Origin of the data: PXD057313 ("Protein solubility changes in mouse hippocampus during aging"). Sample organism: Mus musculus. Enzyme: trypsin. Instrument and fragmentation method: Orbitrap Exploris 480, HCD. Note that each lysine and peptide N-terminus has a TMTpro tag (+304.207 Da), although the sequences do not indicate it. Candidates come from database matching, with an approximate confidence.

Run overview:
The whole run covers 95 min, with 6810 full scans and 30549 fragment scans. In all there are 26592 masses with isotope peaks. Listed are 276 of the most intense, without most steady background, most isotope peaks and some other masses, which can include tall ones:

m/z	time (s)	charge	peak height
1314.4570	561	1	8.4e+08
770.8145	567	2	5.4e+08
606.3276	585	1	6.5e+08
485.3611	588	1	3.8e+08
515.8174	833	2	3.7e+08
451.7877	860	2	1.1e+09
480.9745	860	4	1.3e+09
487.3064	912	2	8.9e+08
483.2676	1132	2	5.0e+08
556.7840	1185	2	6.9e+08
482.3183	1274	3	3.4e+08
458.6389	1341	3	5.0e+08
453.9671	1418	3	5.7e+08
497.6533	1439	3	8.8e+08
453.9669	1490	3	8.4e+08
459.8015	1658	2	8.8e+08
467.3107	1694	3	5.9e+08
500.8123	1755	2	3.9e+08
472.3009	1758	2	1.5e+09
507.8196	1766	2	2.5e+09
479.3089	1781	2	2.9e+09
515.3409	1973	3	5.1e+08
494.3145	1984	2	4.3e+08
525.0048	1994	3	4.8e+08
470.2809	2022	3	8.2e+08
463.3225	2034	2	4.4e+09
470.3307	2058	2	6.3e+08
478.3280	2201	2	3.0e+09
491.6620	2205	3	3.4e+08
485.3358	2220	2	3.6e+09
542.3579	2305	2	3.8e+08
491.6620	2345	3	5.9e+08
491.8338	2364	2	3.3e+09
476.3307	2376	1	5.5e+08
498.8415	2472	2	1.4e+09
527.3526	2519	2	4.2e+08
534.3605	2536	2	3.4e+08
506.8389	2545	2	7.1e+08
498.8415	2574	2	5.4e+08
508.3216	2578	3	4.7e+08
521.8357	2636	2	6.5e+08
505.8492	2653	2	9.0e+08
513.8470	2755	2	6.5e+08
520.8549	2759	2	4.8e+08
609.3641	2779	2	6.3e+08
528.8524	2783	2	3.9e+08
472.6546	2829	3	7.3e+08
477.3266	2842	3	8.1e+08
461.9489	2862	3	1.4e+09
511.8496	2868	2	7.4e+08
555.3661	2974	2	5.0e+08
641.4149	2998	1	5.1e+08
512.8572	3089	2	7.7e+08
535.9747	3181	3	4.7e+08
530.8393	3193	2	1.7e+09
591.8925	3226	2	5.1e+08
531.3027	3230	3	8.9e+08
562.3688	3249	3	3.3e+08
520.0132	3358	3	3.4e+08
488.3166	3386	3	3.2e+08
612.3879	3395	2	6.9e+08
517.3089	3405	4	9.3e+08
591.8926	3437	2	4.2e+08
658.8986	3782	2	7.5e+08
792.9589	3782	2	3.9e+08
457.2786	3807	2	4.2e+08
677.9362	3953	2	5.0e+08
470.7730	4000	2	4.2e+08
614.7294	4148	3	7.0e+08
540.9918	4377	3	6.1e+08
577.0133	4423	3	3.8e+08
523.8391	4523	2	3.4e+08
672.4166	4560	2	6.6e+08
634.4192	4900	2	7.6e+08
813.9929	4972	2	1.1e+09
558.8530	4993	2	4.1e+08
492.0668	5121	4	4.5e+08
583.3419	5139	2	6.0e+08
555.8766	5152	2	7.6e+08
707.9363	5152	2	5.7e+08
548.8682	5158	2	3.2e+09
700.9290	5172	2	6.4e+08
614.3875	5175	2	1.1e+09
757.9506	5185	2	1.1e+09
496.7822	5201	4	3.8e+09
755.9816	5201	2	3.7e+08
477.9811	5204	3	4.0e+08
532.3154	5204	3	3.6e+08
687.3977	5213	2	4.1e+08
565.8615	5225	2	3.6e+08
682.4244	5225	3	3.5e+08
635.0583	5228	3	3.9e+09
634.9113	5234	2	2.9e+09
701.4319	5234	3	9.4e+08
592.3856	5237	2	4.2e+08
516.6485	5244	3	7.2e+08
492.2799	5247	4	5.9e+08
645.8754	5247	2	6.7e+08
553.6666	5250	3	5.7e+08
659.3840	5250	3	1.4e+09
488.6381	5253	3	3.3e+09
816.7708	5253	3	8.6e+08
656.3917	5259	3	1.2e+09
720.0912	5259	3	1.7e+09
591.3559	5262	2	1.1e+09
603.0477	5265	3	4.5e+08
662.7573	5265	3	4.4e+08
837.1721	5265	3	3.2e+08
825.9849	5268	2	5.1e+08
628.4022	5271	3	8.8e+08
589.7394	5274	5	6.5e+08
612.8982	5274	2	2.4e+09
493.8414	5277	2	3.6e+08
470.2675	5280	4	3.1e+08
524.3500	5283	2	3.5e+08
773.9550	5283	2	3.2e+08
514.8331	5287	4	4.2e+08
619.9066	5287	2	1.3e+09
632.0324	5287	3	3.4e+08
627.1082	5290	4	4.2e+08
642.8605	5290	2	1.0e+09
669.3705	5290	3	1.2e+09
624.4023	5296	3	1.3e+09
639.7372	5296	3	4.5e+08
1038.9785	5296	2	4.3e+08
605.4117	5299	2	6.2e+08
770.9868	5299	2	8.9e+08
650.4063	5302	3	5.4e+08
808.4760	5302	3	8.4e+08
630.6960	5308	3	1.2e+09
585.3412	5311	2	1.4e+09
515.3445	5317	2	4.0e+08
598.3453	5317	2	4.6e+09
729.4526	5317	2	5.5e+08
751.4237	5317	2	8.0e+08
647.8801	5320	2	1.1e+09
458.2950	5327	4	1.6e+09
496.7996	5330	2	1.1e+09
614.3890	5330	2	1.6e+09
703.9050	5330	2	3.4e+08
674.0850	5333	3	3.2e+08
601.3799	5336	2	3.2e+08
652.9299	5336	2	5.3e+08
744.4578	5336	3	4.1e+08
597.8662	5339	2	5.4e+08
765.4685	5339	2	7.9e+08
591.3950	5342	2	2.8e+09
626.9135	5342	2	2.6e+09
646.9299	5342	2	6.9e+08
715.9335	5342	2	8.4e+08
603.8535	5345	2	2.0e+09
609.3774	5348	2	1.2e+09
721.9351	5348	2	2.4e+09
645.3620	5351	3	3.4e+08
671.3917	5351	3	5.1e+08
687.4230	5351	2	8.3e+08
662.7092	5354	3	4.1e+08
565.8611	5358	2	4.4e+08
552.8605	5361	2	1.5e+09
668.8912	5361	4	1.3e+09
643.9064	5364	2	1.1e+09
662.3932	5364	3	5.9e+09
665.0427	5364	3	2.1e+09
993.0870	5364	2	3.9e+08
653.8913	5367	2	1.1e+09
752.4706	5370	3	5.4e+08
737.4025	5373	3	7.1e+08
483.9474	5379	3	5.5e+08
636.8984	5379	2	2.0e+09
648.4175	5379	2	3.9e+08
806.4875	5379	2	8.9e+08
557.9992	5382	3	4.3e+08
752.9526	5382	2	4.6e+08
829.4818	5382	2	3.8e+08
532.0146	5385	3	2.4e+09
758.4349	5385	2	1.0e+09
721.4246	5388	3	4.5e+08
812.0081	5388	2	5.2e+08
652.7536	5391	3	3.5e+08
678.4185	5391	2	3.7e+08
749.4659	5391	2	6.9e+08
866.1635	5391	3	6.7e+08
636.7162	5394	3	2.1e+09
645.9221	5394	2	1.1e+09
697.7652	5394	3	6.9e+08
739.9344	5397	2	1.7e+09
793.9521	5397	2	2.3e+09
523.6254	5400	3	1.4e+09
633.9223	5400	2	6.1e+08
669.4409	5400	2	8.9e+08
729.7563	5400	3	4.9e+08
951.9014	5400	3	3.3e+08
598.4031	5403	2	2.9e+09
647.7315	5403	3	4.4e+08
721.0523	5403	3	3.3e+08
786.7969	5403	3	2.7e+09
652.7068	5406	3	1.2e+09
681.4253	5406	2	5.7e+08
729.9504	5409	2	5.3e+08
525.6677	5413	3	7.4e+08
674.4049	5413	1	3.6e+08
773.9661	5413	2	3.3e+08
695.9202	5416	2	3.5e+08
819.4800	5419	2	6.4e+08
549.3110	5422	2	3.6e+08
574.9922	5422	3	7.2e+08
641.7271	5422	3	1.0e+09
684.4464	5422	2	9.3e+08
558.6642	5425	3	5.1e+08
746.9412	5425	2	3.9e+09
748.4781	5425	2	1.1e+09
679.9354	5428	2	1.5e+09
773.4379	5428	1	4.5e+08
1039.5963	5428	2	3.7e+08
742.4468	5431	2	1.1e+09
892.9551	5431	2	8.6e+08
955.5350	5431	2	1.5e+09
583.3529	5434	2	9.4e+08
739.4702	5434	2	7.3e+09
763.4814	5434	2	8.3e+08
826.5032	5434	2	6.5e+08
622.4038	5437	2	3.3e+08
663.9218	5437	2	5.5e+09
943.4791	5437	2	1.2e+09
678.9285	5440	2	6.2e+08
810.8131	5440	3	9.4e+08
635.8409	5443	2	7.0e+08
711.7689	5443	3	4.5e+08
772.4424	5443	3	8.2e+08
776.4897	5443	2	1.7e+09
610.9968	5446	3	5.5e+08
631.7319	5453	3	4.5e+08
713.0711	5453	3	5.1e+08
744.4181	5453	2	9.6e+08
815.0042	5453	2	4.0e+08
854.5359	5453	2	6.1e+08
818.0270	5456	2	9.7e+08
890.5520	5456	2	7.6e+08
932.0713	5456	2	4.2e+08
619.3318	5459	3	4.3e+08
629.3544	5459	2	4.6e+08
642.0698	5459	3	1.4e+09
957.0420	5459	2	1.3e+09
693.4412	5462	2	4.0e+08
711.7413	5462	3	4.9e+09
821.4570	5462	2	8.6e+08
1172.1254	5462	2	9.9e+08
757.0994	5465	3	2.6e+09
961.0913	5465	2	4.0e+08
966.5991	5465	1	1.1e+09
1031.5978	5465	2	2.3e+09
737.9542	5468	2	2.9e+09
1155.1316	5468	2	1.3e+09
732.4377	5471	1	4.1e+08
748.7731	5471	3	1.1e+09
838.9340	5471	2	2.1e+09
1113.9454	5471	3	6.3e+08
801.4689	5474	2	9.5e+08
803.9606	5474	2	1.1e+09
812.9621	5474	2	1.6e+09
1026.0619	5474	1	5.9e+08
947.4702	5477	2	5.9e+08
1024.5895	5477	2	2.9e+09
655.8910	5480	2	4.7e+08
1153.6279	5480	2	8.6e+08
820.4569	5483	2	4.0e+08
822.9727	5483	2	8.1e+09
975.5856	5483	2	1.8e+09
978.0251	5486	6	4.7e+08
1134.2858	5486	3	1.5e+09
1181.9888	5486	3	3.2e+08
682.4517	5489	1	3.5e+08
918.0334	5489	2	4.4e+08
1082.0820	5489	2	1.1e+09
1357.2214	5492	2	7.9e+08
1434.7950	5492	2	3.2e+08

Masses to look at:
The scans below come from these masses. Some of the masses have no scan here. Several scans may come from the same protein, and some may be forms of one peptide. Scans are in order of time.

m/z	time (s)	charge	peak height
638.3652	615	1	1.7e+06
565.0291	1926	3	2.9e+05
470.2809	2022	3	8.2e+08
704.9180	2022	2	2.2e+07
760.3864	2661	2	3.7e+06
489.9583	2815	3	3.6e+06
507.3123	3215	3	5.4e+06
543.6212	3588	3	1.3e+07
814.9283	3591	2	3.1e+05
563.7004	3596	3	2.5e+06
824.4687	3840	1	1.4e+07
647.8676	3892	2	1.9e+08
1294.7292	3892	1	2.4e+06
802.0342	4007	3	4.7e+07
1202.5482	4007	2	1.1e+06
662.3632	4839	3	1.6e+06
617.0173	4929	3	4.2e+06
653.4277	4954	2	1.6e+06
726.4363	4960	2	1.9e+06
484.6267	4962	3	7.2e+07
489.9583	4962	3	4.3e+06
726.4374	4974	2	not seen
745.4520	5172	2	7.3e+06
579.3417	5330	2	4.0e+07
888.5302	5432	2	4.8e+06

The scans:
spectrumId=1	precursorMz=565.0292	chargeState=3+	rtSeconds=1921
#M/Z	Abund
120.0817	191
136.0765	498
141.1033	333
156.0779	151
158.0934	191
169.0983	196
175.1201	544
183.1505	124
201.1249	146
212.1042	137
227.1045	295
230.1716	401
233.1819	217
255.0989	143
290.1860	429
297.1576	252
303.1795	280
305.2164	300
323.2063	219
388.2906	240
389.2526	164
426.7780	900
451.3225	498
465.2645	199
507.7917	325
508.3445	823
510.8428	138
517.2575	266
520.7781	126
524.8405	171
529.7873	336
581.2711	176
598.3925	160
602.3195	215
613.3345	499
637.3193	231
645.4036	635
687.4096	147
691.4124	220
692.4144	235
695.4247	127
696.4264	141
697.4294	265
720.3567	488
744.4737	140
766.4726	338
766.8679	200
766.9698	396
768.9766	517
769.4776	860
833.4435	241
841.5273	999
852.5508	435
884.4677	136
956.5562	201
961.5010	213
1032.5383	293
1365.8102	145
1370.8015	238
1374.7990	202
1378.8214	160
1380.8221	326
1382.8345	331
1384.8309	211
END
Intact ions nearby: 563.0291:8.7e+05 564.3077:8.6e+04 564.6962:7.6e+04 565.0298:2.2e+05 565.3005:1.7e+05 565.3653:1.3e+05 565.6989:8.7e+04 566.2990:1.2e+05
Top candidate: KDPVHGK
Confidence in the match: 99%
From: BTB domain containing 8 (Btbd8, Q3TEG0)
Annotated peaks: whole tag (305.22) | y3++ (323.21) | b2++ (426.78) | y1 (451.32) | y2 (508.34) | b4++ (524.84) | y3 (645.40) | y4 (744.47) | y5 (841.53) | b2 (852.55) | y6 (956.56)

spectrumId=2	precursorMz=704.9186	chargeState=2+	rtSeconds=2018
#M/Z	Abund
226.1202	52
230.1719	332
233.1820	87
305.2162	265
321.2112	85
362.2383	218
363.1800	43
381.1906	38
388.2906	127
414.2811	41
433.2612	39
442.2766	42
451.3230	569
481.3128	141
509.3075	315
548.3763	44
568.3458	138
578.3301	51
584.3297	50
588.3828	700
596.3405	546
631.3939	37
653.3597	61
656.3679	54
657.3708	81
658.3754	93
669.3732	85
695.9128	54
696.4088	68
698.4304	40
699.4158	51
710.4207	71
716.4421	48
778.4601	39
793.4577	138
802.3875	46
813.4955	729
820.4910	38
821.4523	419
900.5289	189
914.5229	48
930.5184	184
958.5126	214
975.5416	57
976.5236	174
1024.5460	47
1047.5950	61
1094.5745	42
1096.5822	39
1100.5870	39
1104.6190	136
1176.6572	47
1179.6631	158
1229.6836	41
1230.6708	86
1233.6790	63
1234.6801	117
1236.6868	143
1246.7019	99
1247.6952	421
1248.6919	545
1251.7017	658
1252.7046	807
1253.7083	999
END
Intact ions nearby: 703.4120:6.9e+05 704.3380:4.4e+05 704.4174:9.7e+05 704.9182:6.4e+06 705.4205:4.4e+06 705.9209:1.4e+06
Top candidate: GFSPQHK
Confidence in the match: 99%
From: Protein phosphatase 3 catalytic subunit alpha (Ppp3ca, P63328)
Annotated peaks: whole tag (305.22) | b1 (362.24) | internal-PQH (363.18) | y1 (451.32) | a2 (481.31) | b2 (509.31) | a3 (568.35) | b3-H2O (578.33) | y2 (588.38) | b3 (596.34) | parent-H2O++ (695.91) | parent-NH3++ (696.41) | y3-H2O (698.43) | y3-NH3 (699.42) | y3 (716.44) | a5 (793.46) | y4 (813.50) | b5 (821.45) | y5 (900.53) | a6 (930.52) | b6 (958.51) | y6 (1047.60)

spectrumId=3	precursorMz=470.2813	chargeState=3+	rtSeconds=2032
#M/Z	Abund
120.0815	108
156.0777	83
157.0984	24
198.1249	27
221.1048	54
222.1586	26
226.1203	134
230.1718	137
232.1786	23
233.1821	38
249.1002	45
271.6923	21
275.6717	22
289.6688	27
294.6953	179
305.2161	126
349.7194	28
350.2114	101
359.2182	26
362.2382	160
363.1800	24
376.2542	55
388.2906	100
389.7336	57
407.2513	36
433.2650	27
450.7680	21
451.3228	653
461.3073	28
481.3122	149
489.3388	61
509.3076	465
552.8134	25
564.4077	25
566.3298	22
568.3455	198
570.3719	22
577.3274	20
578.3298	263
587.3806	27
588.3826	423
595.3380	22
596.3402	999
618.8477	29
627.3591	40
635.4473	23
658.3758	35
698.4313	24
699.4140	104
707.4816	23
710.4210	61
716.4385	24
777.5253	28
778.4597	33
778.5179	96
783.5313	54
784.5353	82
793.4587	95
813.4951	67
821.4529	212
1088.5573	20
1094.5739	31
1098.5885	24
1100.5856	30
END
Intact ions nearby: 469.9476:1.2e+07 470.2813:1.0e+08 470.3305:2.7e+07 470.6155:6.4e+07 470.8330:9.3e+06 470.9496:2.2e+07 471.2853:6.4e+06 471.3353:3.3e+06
The same neutral mass as scan 2, at another charge and at about the same time. Recurring here: scan 2's b1, b2, b3, b5, y1, y2, y3 and y4.
Top candidate: GFSPQHK
Confidence in the match: 99%
From: Protein phosphatase 3 catalytic subunit alpha (Ppp3ca, P63328)
Annotated peaks: imm(F) (120.08) | internal-PQ-CO (198.12) | internal-PQ (226.12) | y2++ (294.70) | whole tag (305.22) | y3-NH3++ (350.21) | b1 (362.24) | internal-PQH (363.18) | y4++ (407.25) | y5++ (450.77) | y1 (451.32) | a2 (481.31) | b2 (509.31) | a3 (568.35) | y2-H2O (570.37) | b3-H2O (578.33) | y2 (588.38) | b3 (596.34) | y3-H2O (698.43) | y3-NH3 (699.41) | y3 (716.44) | a5 (793.46) | y4 (813.50) | b5 (821.45)

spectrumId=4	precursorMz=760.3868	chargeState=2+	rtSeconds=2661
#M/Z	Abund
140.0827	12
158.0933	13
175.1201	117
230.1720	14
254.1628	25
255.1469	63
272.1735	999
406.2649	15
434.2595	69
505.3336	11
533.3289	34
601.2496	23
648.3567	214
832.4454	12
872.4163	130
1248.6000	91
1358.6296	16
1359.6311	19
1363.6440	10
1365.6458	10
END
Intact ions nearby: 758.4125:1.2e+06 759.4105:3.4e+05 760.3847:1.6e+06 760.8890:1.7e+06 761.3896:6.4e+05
Top candidate: EVDPSTEADPR
Confidence in the match: 99%
From: Isoform 2 of Sequestosome-1 (Sqstm1, Q64337-2)
Annotated peaks: y1-NH3 (158.09) | y1 (175.12) | y2-H2O (254.16) | y2-NH3 (255.15) | y2 (272.17) | a1 (406.26) | b1 (434.26) | a2 (505.33) | b2 (533.33) | internal-PSTEAD (601.25) | b3 (648.36) | b5 (832.45) | y8 (872.42) | b9 (1248.60)

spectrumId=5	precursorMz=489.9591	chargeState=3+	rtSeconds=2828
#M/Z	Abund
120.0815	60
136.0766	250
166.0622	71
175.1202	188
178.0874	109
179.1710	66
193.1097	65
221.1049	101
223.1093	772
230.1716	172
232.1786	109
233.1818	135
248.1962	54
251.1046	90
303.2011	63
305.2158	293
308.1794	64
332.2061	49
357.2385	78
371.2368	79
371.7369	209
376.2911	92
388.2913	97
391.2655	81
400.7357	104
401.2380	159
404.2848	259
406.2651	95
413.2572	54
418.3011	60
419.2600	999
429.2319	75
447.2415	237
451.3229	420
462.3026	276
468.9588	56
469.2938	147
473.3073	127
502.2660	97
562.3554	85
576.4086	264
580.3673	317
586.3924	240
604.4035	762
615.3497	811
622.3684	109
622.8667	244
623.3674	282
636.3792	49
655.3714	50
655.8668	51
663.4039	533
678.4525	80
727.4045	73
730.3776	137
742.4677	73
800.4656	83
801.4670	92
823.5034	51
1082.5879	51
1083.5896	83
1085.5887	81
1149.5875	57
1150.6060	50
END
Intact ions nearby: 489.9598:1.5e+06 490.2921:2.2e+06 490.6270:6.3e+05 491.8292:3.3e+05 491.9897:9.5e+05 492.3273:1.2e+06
Top candidate: VSLHM(+15.99)EK
Confidence in the match: 98%
From: Brain-enriched guanylate kinase-associated protein (Begain, Q68EF6)
Annotated peaks: whole tag (305.22) | b4++ (371.24) | a1 (376.29) | b1 (404.28) | y1 (451.32) | b2-H2O (473.31) | y2-H2O (562.36) | a3 (576.41) | y2 (580.37) | b3-H2O (586.39) | b3 (604.40) | y3-CH4SO (663.40) | y3 (727.40) | y4-CH4SO (800.47)

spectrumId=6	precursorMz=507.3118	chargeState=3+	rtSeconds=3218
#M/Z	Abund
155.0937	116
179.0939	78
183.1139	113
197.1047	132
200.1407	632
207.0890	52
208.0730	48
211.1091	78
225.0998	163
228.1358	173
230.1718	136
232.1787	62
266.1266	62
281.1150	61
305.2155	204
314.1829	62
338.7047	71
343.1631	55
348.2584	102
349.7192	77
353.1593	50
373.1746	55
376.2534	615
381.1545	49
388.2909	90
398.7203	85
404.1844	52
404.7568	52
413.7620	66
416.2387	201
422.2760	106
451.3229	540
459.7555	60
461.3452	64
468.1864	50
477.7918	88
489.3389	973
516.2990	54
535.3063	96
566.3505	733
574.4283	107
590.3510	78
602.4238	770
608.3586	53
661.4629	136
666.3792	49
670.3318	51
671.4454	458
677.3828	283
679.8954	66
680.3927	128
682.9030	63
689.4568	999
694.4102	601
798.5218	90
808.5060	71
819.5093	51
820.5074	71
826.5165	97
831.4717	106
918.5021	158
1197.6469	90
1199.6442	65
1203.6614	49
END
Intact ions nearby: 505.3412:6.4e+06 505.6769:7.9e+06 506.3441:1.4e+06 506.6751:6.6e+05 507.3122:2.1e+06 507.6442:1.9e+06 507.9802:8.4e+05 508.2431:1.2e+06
Top candidate: ALLSHQDK
Confidence in the match: 99%
From: E3 ubiquitin-protein ligase HERC2 (Herc2, Q4U2R1)
Annotated peaks: internal-SH-CO (197.10) | internal-SH-H2O (207.09) | internal-SH (225.10) | internal-HQ (266.13) | whole tag (305.22) | y3-H2O++ (338.70) | a1 (348.26) | internal-SHQ (353.16) | b1 (376.25) | internal-HQD (381.15) | b5-H2O++ (404.76) | b5++ (413.76) | y4++ (416.24) | y1 (451.32) | y5++ (459.76) | a2 (461.35) | internal-SHQD (468.19) | b6++ (477.79) | b2 (489.34) | y6++ (516.30) | b7++ (535.31) | y2 (566.35) | a3 (574.43) | b3 (602.42) | a4 (661.46) | b4-H2O (671.45) | y3-NH3 (677.38) | b4 (689.46) | y3 (694.41) | a5 (798.52) | b5-H2O (808.51) | b5 (826.52) | y4 (831.47) | y5 (918.50)

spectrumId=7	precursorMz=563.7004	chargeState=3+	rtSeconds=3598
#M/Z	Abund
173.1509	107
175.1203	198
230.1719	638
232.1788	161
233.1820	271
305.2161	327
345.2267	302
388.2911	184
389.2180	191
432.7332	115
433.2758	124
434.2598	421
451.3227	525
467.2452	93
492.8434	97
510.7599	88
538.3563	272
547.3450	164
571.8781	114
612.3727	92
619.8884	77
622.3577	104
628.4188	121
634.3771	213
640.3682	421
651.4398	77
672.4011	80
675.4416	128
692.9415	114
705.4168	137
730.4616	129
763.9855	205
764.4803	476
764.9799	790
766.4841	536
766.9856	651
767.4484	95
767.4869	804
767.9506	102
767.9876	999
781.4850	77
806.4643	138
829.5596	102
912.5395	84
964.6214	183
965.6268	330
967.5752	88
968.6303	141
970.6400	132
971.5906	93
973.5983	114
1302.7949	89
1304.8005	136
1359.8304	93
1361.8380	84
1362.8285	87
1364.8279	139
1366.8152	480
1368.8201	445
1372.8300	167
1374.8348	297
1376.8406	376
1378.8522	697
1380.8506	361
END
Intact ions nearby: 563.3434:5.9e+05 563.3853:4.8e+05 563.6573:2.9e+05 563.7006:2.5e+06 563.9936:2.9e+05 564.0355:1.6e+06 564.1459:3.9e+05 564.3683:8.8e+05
Top candidate: ELSATKK
Confidence in the match: 90%
From: Huntingtin (Htt, P42859)
Annotated peaks: whole tag (305.22) | b1 (434.26) | y1 (451.32) | y3++ (492.84) | b2 (547.35) | y5++ (571.88) | b6++ (619.89) | y6++ (628.42) | b3 (634.38) | b4 (705.42) | b5 (806.46)

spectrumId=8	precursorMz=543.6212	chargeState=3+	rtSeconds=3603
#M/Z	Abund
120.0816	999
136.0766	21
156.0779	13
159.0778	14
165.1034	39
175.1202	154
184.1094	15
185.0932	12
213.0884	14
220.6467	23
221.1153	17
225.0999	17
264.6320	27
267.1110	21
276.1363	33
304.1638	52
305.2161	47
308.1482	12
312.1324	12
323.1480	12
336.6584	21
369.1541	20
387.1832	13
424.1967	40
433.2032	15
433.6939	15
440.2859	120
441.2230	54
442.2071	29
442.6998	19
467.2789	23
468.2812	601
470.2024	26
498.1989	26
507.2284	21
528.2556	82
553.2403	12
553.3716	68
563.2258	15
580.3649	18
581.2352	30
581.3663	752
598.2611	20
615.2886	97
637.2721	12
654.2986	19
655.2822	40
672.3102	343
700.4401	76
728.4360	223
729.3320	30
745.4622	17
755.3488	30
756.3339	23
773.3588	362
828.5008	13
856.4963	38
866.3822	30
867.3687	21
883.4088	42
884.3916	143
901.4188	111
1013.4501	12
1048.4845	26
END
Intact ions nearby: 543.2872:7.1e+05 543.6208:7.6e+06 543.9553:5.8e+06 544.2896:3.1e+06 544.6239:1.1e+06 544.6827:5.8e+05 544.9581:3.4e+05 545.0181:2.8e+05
Top candidate: YLFQTGSSHER
Confidence in the match: 99%
From: Nesprin-1 (Syne1, Q6ZWR6)
Annotated peaks: imm(F) (120.08) | imm(Y) (136.08) | internal-TG (159.08) | y1 (175.12) | y3++ (221.12) | internal-SH (225.10) | y4++ (264.63) | internal-HE (267.11) | internal-FQ (276.14) | y2 (304.16) | whole tag (305.22) | y5++ (308.15) | internal-SSH (312.13) | y6++ (336.66) | internal-GSSH (369.15) | y7++ (387.18) | y3-NH3 (424.20) | a1 (440.29) | y3 (441.22) | y8-H2O++ (442.21) | y8-NH3++ (442.70) | b1 (468.28) | y4 (528.26) | a2 (553.37) | b2 (581.37) | y5-NH3 (598.26) | y5 (615.29) | y6-H2O (654.30) | y6-NH3 (655.28) | y6 (672.31) | a3 (700.44) | b3 (728.44) | y7-H2O (755.35) | y7-NH3 (756.33) | y7 (773.36) | a4 (828.50) | b4 (856.50) | y8-H2O (883.41) | y8-NH3 (884.39) | y8 (901.42) | y9 (1048.48)

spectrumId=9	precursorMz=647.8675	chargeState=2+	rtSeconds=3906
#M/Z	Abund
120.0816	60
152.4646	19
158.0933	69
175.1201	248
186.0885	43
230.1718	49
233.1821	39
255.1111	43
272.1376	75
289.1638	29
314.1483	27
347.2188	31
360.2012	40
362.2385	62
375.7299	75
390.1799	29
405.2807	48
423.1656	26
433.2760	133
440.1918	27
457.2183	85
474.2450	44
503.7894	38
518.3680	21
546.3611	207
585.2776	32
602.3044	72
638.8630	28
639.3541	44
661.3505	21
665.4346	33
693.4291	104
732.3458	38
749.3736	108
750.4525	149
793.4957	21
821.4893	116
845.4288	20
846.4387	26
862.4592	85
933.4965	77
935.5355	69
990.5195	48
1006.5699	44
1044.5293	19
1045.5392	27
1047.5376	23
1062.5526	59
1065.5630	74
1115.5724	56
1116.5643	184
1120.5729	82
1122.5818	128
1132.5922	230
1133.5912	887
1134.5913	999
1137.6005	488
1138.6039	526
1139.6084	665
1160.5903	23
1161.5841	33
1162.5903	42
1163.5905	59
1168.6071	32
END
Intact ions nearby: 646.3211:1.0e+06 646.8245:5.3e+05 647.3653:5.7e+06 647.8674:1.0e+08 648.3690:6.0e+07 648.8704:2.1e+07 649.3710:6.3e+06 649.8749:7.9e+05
Top candidate: GALFGANANR
Confidence in the match: 99%
From: V-type proton ATPase subunit E 1 (Atp6v1e1, P50518)
Annotated peaks: imm(F) (120.08) | y1-NH3 (158.09) | y1 (175.12) | y2-NH3 (272.14) | y2 (289.16) | internal-GANA (314.15) | y3 (360.20) | b1 (362.24) | internal-FGAN (390.18) | a2 (405.28) | b2 (433.28) | y4-NH3 (457.22) | y4 (474.25) | a3 (518.37) | b3 (546.36) | y6-NH3 (585.28) | y6 (602.30) | parent-H2O++ (638.86) | parent-NH3++ (639.35) | a4 (665.43) | b4 (693.43) | y7-NH3 (732.35) | y7 (749.37) | b5 (750.45) | a6 (793.50) | b6 (821.49) | y8-NH3 (845.43) | y8 (862.46) | y9 (933.50) | b7 (935.54) | b8 (1006.57)

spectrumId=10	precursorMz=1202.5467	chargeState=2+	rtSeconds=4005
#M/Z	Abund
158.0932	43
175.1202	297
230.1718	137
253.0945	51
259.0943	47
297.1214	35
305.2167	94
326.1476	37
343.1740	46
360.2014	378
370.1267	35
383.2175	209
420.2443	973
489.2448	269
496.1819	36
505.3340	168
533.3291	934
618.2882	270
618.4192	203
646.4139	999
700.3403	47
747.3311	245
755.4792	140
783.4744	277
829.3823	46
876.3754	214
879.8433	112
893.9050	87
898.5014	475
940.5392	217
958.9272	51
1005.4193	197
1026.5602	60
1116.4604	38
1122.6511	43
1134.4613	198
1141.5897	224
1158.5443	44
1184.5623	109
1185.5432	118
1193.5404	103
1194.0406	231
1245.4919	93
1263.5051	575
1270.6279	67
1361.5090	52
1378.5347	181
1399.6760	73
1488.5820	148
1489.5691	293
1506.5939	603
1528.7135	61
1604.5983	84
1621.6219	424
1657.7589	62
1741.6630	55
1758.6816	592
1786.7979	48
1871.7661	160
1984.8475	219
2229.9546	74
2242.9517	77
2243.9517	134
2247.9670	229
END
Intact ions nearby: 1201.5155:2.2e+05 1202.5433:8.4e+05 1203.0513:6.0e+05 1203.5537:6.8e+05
Top candidate: DLIHDQDEEEEEEEGQR
Confidence in the match: 99%
From: NSFL1 cofactor p47 (Nsfl1c, Q9CZ44)
Annotated peaks: y1-NH3 (158.09) | y1 (175.12) | internal-HD (253.09) | internal-EE (259.09) | whole tag (305.22) | y3-NH3 (343.17) | y3 (360.20) | b1 (420.24) | y4 (489.24) | internal-HDQD (496.18) | a2 (505.33) | b2 (533.33) | y5 (618.29) | a3 (618.42) | b3 (646.41) | b9++ (700.34) | y6 (747.33) | a4 (755.48) | b4 (783.47) | b11++ (829.38) | y7 (876.38) | y14++ (879.84) | b12++ (893.91) | b5 (898.50) | y8 (1005.42) | b6 (1026.56) | y9-H2O (1116.46) | y9 (1134.46) | b7 (1141.59) | parent-H2O++ (1193.54) | parent-NH3++ (1194.04) | y10-H2O (1245.49) | y10 (1263.51) | b8 (1270.63) | y11-NH3 (1361.51) | y11 (1378.53) | b9 (1399.68) | y12-H2O (1488.58) | y12-NH3 (1489.57) | y12 (1506.59) | b10 (1528.71) | y13-NH3 (1604.60) | y13 (1621.62) | b11 (1657.76) | y14-NH3 (1741.66) | y14 (1758.68) | b12 (1786.80) | y15 (1871.77) | y16 (1984.85)

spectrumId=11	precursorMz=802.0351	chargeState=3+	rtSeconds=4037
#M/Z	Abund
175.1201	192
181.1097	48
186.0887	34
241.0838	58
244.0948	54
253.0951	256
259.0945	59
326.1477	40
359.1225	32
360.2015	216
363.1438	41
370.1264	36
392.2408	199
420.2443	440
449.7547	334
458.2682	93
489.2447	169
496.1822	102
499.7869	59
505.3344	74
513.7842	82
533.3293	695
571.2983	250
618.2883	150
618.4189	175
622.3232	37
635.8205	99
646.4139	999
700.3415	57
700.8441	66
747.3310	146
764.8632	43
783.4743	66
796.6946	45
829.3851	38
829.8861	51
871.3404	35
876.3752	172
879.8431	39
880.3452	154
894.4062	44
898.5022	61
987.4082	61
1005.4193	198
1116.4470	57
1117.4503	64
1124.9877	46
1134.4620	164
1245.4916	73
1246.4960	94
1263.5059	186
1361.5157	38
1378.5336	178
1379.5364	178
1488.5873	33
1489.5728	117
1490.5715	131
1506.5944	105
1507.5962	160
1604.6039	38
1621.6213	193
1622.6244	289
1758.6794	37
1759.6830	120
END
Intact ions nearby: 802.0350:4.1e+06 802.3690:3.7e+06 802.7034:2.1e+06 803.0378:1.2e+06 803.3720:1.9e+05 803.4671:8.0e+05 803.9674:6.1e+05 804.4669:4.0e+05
The same neutral mass as scan 10, at another charge. Shared peaks include scan 10's y8, y9, y10, y11, y12, y13, y14 and y14++.
Top candidate: DLIHDQDEEEEEEEGQR
Confidence in the match: 99%
From: NSFL1 cofactor p47 (Nsfl1c, Q9CZ44)
Annotated peaks: y1 (175.12) | internal-GQ (186.09) | internal-EE-H2O (241.08) | internal-DQ (244.09) | internal-HD (253.10) | internal-EE (259.09) | internal-DQD (359.12) | y3 (360.20) | b4++ (392.24) | b1 (420.24) | b5++ (449.75) | y4 (489.24) | internal-HDQD (496.18) | a2 (505.33) | b6++ (513.78) | b2 (533.33) | b7++ (571.30) | y5 (618.29) | a3 (618.42) | b8++ (635.82) | b3 (646.41) | b9++ (700.34) | b9++ isotope (700.84) | y6 (747.33) | b10++ (764.86) | b4 (783.47) | b11++ (829.39) | b11++ isotope (829.89) | y7 (876.38) | y14++ (879.84) | b5 (898.50) | y8-H2O (987.41) | y8 (1005.42) | y9-H2O (1116.45) | y9-H2O isotope (1117.45) | y9 (1134.46) | y10-H2O (1245.49) | y10-H2O isotope (1246.50) | y10 (1263.51) | y11-NH3 (1361.52) | y11 (1378.53) | y11 isotope (1379.54) | y12-H2O (1488.59) | y12-NH3 (1489.57) | y12-NH3 isotope (1490.57) | y12 (1506.59) | y12 isotope (1507.60) | y13-NH3 (1604.60) | y13 (1621.62) | y13 isotope (1622.62) | y14 (1758.68)

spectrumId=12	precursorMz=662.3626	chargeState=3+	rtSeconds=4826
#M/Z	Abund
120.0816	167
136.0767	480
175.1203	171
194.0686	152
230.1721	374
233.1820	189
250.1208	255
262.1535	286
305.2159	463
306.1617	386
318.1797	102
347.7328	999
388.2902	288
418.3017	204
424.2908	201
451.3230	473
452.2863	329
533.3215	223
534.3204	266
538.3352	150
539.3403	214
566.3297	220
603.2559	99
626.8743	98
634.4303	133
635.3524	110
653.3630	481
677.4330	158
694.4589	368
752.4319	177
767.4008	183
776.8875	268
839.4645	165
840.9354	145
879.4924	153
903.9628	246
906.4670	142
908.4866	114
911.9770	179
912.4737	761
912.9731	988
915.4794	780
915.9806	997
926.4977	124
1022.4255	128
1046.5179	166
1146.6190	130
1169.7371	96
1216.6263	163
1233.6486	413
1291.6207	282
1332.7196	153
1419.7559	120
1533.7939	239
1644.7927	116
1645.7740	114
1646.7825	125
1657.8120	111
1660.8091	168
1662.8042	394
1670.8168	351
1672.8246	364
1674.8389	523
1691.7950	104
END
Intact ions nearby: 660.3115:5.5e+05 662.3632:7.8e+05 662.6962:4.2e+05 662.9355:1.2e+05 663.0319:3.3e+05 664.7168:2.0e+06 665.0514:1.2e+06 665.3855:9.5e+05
Top candidate: FNSVSSYSDSRK
Confidence in the match: 99%
From: Nitric oxide synthase 1 (Nos1, Q9Z0J4)
Annotated peaks: imm(F) (120.08) | imm(Y) (136.08) | whole tag (305.22) | y3++ (347.73) | a1 (424.29) | y1 (451.32) | b1 (452.29) | a2 (538.34) | b2 (566.33) | b3-H2O (635.35) | b3 (653.36) | y3-NH3 (677.43) | y3 (694.46) | b4 (752.43) | y11++ (767.40) | b5 (839.46) | y5-NH3 (879.49) | b6-H2O (908.49) | b6 (926.50) | y7 (1146.62) | y8-NH3 (1216.63) | y8 (1233.65) | b9 (1291.62) | y9 (1332.72) | y10 (1419.76) | y11 (1533.79)

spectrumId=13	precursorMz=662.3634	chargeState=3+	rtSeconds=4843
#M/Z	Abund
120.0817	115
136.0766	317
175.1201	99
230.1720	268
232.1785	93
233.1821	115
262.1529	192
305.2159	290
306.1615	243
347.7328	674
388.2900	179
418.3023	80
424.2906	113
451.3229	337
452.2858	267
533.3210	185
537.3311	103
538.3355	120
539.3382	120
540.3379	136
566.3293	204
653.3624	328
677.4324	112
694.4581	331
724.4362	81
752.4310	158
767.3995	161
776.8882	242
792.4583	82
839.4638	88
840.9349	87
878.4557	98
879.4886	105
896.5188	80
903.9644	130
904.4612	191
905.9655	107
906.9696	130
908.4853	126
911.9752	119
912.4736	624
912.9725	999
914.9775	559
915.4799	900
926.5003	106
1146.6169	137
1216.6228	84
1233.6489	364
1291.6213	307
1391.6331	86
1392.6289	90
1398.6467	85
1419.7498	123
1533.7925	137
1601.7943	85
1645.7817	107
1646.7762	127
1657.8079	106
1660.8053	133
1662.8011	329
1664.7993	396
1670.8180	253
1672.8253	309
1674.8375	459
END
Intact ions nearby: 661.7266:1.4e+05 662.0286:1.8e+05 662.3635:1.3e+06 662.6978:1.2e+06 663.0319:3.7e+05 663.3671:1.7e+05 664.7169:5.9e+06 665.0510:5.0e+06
The same precursor as scan 12 and at about the same time. The peaks in common include that scan's y1, y3, y3++, y7, y8, y10, y11 and y11++.
Top candidate: FNSVSSYSDSRK
Confidence in the match: 99%
From: Nitric oxide synthase 1 (Nos1, Q9Z0J4)
Annotated peaks: imm(F) (120.08) | imm(Y) (136.08) | whole tag (305.22) | y3++ (347.73) | a1 (424.29) | y1 (451.32) | b1 (452.29) | a2 (538.34) | b2 (566.33) | b3 (653.36) | y3-NH3 (677.43) | y3 (694.46) | a4 (724.44) | b4 (752.43) | y11++ (767.40) | y4-NH3 (792.46) | b5 (839.46) | y5-NH3 (879.49) | y5 (896.52) | b6-H2O (908.49) | b6 (926.50) | y7 (1146.62) | y8-NH3 (1216.62) | y8 (1233.65) | b9 (1291.62) | y10 (1419.75) | y11 (1533.79)

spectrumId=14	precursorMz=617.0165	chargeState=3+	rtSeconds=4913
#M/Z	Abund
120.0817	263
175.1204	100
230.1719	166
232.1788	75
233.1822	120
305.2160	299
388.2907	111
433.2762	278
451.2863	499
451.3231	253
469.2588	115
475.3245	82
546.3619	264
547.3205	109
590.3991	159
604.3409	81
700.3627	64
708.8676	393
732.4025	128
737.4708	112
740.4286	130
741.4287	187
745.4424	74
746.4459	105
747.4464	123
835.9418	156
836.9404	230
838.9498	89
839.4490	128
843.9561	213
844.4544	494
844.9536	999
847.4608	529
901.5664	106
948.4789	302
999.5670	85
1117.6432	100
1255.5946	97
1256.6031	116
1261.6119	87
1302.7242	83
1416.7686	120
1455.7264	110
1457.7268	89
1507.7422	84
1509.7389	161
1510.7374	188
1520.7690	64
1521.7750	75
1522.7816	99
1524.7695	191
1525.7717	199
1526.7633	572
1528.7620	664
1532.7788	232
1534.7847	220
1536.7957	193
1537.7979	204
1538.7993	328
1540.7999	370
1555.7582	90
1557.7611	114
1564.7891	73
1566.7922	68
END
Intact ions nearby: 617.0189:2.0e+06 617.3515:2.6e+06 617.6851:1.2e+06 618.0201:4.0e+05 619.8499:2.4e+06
Top candidate: QNGQTDFFRK
Confidence in the match: 99%
From: Tenascin-R (Tnr, Q8BYI9)
Annotated peaks: imm(F) (120.08) | whole tag (305.22) | b1 (433.28) | y4++ (451.29) | y1 (451.32) | b2 (547.32) | y2-NH3 (590.40) | b3 (604.34) | b4 (732.40) | y3-NH3 (737.47) | y4 (901.57) | b6 (948.48) | y5-NH3 (999.57) | y6 (1117.64) | y8 (1302.72) | y9 (1416.77)

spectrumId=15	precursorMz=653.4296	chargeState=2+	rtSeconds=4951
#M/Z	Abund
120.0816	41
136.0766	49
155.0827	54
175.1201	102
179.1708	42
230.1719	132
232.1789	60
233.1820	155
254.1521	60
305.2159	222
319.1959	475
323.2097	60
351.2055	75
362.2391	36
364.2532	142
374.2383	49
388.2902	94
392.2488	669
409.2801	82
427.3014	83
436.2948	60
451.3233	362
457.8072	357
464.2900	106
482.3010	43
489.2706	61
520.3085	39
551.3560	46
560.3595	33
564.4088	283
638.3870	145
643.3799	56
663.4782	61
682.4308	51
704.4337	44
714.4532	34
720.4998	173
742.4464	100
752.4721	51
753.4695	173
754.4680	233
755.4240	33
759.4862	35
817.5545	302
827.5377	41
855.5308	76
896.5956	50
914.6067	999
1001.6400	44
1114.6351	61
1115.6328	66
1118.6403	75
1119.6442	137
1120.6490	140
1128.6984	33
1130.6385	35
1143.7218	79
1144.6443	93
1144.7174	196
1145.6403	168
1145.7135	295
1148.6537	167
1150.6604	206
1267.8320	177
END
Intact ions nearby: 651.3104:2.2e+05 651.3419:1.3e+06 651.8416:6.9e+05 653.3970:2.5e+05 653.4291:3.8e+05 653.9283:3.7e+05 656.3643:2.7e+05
Top candidate: SPPGVLK
Confidence in the match: 99%
From: TRAF-type zinc finger domain-containing protein 1 (Trafd1, Q3UDK1)
Annotated peaks: internal-PG (155.08) | internal-PGV (254.15) | whole tag (305.22) | internal-PPGV (351.21) | a1 (364.25) | b1 (392.25) | y5++ (409.28) | y1 (451.32) | y6++ (457.81) | internal-PPGVL (464.29) | y2 (564.41) | b4 (643.38) | y3 (663.48) | a5 (714.45) | y4 (720.50) | b5 (742.45) | y5 (817.55) | a6 (827.54) | b6 (855.53) | y6 (914.61)

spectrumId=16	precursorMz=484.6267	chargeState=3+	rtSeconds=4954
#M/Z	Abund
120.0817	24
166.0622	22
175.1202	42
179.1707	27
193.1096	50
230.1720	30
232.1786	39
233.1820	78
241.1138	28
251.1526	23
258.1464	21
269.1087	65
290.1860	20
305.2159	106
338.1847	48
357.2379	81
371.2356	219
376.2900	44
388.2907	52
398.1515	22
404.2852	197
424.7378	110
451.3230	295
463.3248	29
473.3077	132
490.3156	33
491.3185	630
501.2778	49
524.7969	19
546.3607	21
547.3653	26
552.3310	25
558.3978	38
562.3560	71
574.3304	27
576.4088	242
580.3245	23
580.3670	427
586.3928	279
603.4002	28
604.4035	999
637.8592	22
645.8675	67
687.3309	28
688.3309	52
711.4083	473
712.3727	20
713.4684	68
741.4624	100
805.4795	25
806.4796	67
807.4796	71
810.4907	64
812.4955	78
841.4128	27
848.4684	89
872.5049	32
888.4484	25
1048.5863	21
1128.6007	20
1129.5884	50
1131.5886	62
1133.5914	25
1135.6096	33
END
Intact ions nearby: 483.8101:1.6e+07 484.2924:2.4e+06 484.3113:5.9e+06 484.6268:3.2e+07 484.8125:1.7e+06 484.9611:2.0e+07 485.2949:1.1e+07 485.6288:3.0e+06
Against scan 5, the neutral mass is about 16.00 Da lighter. The peaks in common include that scan's b1, b3, b4++, y1 and y2. Shifted by that mass: that scan's y3 to 711.41.
Top candidate: VSLHMEK
Confidence in the match: 99%
From: Brain-enriched guanylate kinase-associated protein (Begain, Q68EF6)
Annotated peaks: internal-HM-CO (241.11) | internal-LH (251.15) | internal-HM (269.11) | whole tag (305.22) | internal-SLH (338.18) | b4++ (371.24) | a1 (376.29) | internal-HME (398.15) | b1 (404.29) | y4++ (424.74) | y1 (451.32) | a2 (463.32) | b2-H2O (473.31) | b2 (491.32) | b6++ (501.28) | y6++ (524.80) | y2-H2O (562.36) | a3 (576.41) | y2 (580.37) | b3-H2O (586.39) | b3 (604.40) | y3 (711.41) | a4 (713.47) | b4 (741.46) | y4 (848.47) | b5 (872.50) | y6 (1048.59)

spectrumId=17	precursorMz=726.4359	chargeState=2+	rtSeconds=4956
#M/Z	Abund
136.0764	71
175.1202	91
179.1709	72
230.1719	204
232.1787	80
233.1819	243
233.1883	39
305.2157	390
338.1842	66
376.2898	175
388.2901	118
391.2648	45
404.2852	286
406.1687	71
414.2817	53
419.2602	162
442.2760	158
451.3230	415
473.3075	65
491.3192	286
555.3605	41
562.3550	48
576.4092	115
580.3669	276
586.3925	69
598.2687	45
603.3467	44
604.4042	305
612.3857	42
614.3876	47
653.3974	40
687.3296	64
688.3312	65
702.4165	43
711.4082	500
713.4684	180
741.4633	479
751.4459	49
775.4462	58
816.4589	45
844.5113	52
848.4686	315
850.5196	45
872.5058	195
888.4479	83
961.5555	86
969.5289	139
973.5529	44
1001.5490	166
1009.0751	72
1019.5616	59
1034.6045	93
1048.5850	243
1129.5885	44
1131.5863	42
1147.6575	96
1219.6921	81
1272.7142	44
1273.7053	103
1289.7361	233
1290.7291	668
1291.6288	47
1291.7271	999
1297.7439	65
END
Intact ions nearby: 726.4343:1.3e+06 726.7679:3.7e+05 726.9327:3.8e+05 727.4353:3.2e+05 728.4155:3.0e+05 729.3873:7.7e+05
Same neutral mass as scan 16, at another charge and at about the same time. The peaks in common include scan 16's b3, b4, b5, y1, y2, y3, y4 and y6.
Top candidate: VSLHMEK
Confidence in the match: 99%
From: Brain-enriched guanylate kinase-associated protein (Begain, Q68EF6)
Annotated peaks: whole tag (305.22) | internal-SLH (338.18) | a1 (376.29) | b1 (404.29) | y1 (451.32) | b2-H2O (473.31) | b2 (491.32) | y2-H2O (562.36) | a3 (576.41) | y2 (580.37) | b3-H2O (586.39) | b3 (604.40) | y3 (711.41) | a4 (713.47) | b4 (741.46) | a5 (844.51) | y4 (848.47) | b5 (872.51) | y5 (961.56) | a6 (973.55) | b6 (1001.55) | y6 (1048.59)

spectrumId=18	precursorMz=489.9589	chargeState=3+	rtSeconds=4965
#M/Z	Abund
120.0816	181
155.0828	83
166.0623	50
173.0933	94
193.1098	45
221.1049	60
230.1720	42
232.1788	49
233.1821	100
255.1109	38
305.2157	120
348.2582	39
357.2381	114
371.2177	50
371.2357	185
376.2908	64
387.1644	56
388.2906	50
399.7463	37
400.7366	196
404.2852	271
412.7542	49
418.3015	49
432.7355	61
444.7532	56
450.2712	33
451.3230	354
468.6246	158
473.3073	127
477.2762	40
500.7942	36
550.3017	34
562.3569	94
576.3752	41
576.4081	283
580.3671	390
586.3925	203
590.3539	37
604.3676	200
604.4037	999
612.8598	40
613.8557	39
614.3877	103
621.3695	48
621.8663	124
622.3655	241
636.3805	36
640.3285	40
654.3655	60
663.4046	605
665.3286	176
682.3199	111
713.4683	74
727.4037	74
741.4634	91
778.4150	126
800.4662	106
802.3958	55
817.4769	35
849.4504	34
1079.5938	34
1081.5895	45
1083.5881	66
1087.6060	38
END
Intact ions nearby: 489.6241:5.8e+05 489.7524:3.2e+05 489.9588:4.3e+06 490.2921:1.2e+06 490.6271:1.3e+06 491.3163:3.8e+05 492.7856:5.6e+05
Same precursor as scan 5, but 36 min later. Recurring here: that scan's b1, b3, b4++, y1, y2 and y3.
Top candidate: VSLHM(+15.99)EK
Confidence in the match: 95%
From: Brain-enriched guanylate kinase-associated protein (Begain, Q68EF6)
Annotated peaks: whole tag (305.22) | b4++ (371.24) | a1 (376.29) | y4-CH4SO++ (400.74) | b1 (404.29) | y4++ (432.74) | b5++ (444.75) | y1 (451.32) | parent-CH4SO+++ (468.62) | b2-H2O (473.31) | y2-H2O (562.36) | a3 (576.41) | y2 (580.37) | b3-H2O (586.39) | b3 (604.40) | y3-CH4SO (663.40) | a4 (713.47) | y3 (727.40) | b4 (741.46) | y4-CH4SO (800.47)

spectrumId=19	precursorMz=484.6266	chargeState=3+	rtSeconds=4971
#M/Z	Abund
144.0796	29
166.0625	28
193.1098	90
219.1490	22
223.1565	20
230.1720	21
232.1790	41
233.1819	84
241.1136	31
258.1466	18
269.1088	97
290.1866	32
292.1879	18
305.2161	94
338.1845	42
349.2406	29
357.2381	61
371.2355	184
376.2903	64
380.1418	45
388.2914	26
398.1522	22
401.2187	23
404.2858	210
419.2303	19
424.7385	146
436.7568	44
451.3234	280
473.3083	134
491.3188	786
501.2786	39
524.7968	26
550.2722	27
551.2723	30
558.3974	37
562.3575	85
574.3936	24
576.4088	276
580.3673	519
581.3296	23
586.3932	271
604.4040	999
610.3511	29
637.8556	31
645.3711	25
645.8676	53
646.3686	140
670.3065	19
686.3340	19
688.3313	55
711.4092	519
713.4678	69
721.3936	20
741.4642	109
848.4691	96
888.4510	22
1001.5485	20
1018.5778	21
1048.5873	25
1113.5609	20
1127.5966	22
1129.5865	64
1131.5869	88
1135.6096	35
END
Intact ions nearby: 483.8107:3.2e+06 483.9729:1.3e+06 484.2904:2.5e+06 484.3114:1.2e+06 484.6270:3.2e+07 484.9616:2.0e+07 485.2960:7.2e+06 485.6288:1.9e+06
Same precursor as scan 16 and at about the same time. Shared peaks include that scan's b6++, y1, y2, y3, y4, y4++, y6 and y6++.
Top candidate: VSLHMEK
Confidence in the match: 99%
From: Brain-enriched guanylate kinase-associated protein (Begain, Q68EF6)
Annotated peaks: internal-HM-CO (241.11) | internal-HM (269.11) | whole tag (305.22) | internal-SLH (338.18) | b4++ (371.24) | a1 (376.29) | internal-HME-H2O (380.14) | internal-HME (398.15) | b1 (404.29) | y4++ (424.74) | b5++ (436.76) | y1 (451.32) | b2-H2O (473.31) | b2 (491.32) | b6++ (501.28) | y6++ (524.80) | y2-H2O (562.36) | a3 (576.41) | y2 (580.37) | b3-H2O (586.39) | b3 (604.40) | y3 (711.41) | a4 (713.47) | b4 (741.46) | y4 (848.47) | b6 (1001.55) | y6 (1048.59)

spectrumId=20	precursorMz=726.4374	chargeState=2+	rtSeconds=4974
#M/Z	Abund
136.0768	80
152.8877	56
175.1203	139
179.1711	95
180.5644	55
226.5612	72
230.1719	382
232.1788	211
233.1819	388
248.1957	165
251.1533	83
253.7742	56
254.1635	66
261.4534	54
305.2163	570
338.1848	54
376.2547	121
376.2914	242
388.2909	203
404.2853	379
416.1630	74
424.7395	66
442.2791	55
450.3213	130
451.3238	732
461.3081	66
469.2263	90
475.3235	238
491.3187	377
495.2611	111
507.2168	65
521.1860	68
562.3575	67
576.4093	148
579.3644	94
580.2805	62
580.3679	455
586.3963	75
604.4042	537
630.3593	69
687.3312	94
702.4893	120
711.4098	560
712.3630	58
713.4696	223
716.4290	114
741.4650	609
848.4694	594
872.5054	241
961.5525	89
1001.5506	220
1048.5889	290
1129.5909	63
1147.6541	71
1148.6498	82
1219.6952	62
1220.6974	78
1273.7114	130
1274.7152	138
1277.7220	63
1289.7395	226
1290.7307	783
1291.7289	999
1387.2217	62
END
The same neutral mass as scan 16, at another charge and at about the same time. Shared peaks include scan 16's b4, b5, y1, y2, y3, y4, y4++ and y6.
Top candidate: VSLHMEK
Confidence in the match: 99%
From: Brain-enriched guanylate kinase-associated protein (Begain, Q68EF6)
Annotated peaks: internal-LH (251.15) | whole tag (305.22) | internal-SLH (338.18) | a1 (376.29) | b1 (404.29) | y4++ (424.74) | y1 (451.32) | internal-SLHM (469.23) | b2 (491.32) | y2-H2O (562.36) | a3 (576.41) | y2 (580.37) | b3-H2O (586.40) | b3 (604.40) | y3 (711.41) | a4 (713.47) | b4 (741.47) | y4 (848.47) | b5 (872.51) | y5 (961.55) | b6 (1001.55) | y6 (1048.59)

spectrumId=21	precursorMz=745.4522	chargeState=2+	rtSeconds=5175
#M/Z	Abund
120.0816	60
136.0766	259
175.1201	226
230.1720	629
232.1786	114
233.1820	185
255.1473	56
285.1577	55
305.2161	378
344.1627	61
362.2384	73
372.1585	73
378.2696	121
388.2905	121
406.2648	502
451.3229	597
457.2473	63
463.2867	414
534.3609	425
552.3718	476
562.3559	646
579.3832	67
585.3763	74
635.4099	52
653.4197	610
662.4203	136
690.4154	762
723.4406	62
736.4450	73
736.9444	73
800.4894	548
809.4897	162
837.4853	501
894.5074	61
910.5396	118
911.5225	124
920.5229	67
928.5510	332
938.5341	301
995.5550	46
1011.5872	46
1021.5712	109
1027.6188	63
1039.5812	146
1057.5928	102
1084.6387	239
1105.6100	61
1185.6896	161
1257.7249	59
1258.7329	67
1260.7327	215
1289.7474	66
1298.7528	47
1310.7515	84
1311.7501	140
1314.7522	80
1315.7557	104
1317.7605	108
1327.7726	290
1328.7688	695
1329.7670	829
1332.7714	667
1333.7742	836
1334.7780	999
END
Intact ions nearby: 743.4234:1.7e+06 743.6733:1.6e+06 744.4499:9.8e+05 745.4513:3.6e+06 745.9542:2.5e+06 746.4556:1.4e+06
Top candidate: TGVQFTTK
Confidence in the match: 99%
From: Signal transducer and activator of transcription 3 (Stat3, P42227)
Annotated peaks: imm(F) (120.08) | internal-GVQ (285.16) | whole tag (305.22) | a1 (378.27) | b1 (406.26) | y1 (451.32) | b2 (463.29) | a3 (534.36) | y2 (552.37) | b3 (562.36) | y3-H2O (635.41) | y3 (653.42) | a4 (662.42) | b4 (690.42) | parent-H2O++ (736.45) | parent-NH3++ (736.94) | y4 (800.49) | a5 (809.49) | b5 (837.49) | y5-H2O (910.54) | y5-NH3 (911.52) | b6-H2O (920.52) | y5 (928.55) | b6 (938.53) | a7 (1011.59) | b7-H2O (1021.57) | y6 (1027.62) | b7 (1039.58) | y7 (1084.64)

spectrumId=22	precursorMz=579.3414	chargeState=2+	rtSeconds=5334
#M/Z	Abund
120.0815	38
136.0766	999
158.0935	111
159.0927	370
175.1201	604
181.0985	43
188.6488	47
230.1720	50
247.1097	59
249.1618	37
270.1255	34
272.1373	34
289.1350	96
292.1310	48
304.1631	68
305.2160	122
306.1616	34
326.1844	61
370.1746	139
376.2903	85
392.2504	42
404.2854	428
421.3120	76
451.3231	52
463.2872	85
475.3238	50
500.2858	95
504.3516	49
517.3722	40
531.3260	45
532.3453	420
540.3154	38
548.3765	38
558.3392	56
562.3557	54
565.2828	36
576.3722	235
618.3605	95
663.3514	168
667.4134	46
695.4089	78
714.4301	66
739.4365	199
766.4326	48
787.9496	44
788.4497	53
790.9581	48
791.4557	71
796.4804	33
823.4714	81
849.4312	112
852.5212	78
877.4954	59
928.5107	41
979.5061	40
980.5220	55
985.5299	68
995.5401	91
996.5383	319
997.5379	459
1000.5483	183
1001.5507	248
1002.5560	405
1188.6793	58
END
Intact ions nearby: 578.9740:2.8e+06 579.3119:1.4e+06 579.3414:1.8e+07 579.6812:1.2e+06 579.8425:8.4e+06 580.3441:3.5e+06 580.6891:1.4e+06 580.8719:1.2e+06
Top candidate: SAIYLMR
Confidence in the match: 99%
From: T-cell immunomodulatory protein (Itfg1, Q99KW9)
Annotated peaks: imm(Y) (136.08) | y1-NH3 (158.09) | y1 (175.12) | y2-NH3 (289.14) | whole tag (305.22) | y2 (306.16) | b1 (392.25) | b2 (463.29) | a3 (548.38) | y4-NH3 (565.28) | b3 (576.37) | b4 (739.44) | y6 (766.43) | b5 (852.52)

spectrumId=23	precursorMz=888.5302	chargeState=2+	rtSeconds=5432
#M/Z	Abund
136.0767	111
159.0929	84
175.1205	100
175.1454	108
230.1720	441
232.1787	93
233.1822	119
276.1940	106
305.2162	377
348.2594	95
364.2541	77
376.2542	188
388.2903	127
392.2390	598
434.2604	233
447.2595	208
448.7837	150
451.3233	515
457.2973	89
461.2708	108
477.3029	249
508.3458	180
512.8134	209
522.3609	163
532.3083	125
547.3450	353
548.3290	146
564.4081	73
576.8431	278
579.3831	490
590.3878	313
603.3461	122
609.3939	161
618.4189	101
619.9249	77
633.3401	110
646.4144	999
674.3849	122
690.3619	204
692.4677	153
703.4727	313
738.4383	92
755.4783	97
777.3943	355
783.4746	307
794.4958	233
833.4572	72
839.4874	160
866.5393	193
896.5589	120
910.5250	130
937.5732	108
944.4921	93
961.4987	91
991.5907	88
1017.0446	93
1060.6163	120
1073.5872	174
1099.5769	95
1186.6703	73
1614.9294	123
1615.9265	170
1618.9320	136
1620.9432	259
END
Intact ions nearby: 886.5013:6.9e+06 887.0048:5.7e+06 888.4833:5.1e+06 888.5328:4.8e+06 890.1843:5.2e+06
Top candidate: ATILYATETGK
Confidence in the match: 99%
From: Nitric oxide synthase 1 (Nos1, Q9Z0J4)
Annotated peaks: imm(Y) (136.08) | whole tag (305.22) | a1 (348.26) | b1 (376.25) | y1 (451.32) | b2 (477.30) | y2 (508.35) | b3 (590.39) | y3 (609.39) | b4 (703.47) | y4 (738.44) | y5 (839.49) | b5 (866.54) | y6 (910.53) | b6 (937.57) | y7 (1073.59) | y8 (1186.67)

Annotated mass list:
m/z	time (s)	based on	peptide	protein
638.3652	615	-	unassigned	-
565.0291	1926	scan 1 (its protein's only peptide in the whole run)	KDPVHGK	Btbd8 (rests on one peptide)
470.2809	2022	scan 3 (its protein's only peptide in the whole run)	GFSPQHK	Ppp3ca (rests on one peptide)
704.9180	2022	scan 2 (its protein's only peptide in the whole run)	GFSPQHK	Ppp3ca (rests on one peptide)
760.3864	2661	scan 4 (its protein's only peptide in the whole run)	EVDPSTEADPR	Sqstm1 (rests on one peptide)
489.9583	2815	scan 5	VSLHM(+15.99)EK	Begain
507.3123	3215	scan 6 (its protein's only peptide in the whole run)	ALLSHQDK	Herc2 (rests on one peptide)
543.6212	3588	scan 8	YLFQTGSSHER	Syne1
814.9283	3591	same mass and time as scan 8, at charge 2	YLFQTGSSHER	Syne1
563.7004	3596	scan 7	ELSATKK	Htt
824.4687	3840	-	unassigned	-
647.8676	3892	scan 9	GALFGANANR	Atp6v1e1
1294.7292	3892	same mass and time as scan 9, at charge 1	GALFGANANR	Atp6v1e1
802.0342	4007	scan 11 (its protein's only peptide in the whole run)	DLIHDQDEEEEEEEGQR	Nsfl1c (rests on one peptide)
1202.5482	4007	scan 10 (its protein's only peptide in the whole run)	DLIHDQDEEEEEEEGQR	Nsfl1c (rests on one peptide)
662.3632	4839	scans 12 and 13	FNSVSSYSDSRK	Nos1
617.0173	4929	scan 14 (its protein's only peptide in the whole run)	QNGQTDFFRK	Tnr (rests on one peptide)
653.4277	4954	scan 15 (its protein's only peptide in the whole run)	SPPGVLK	Trafd1 (rests on one peptide)
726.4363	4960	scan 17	VSLHMEK	Begain
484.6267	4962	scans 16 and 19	VSLHMEK	Begain
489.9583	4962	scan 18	VSLHM(+15.99)EK	Begain
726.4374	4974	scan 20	VSLHMEK	Begain
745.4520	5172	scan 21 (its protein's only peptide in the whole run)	TGVQFTTK	Stat3 (rests on one peptide)
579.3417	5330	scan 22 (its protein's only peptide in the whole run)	SAIYLMR	Itfg1 (rests on one peptide)
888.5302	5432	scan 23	ATILYATETGK	Nos1

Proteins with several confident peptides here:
- Scans 12, 13 and 23: 2 peptides of Nitric oxide synthase 1 (Nos1, Q9Z0J4). These scans cover residues 755-765 and 845-856 of its 1429 residues.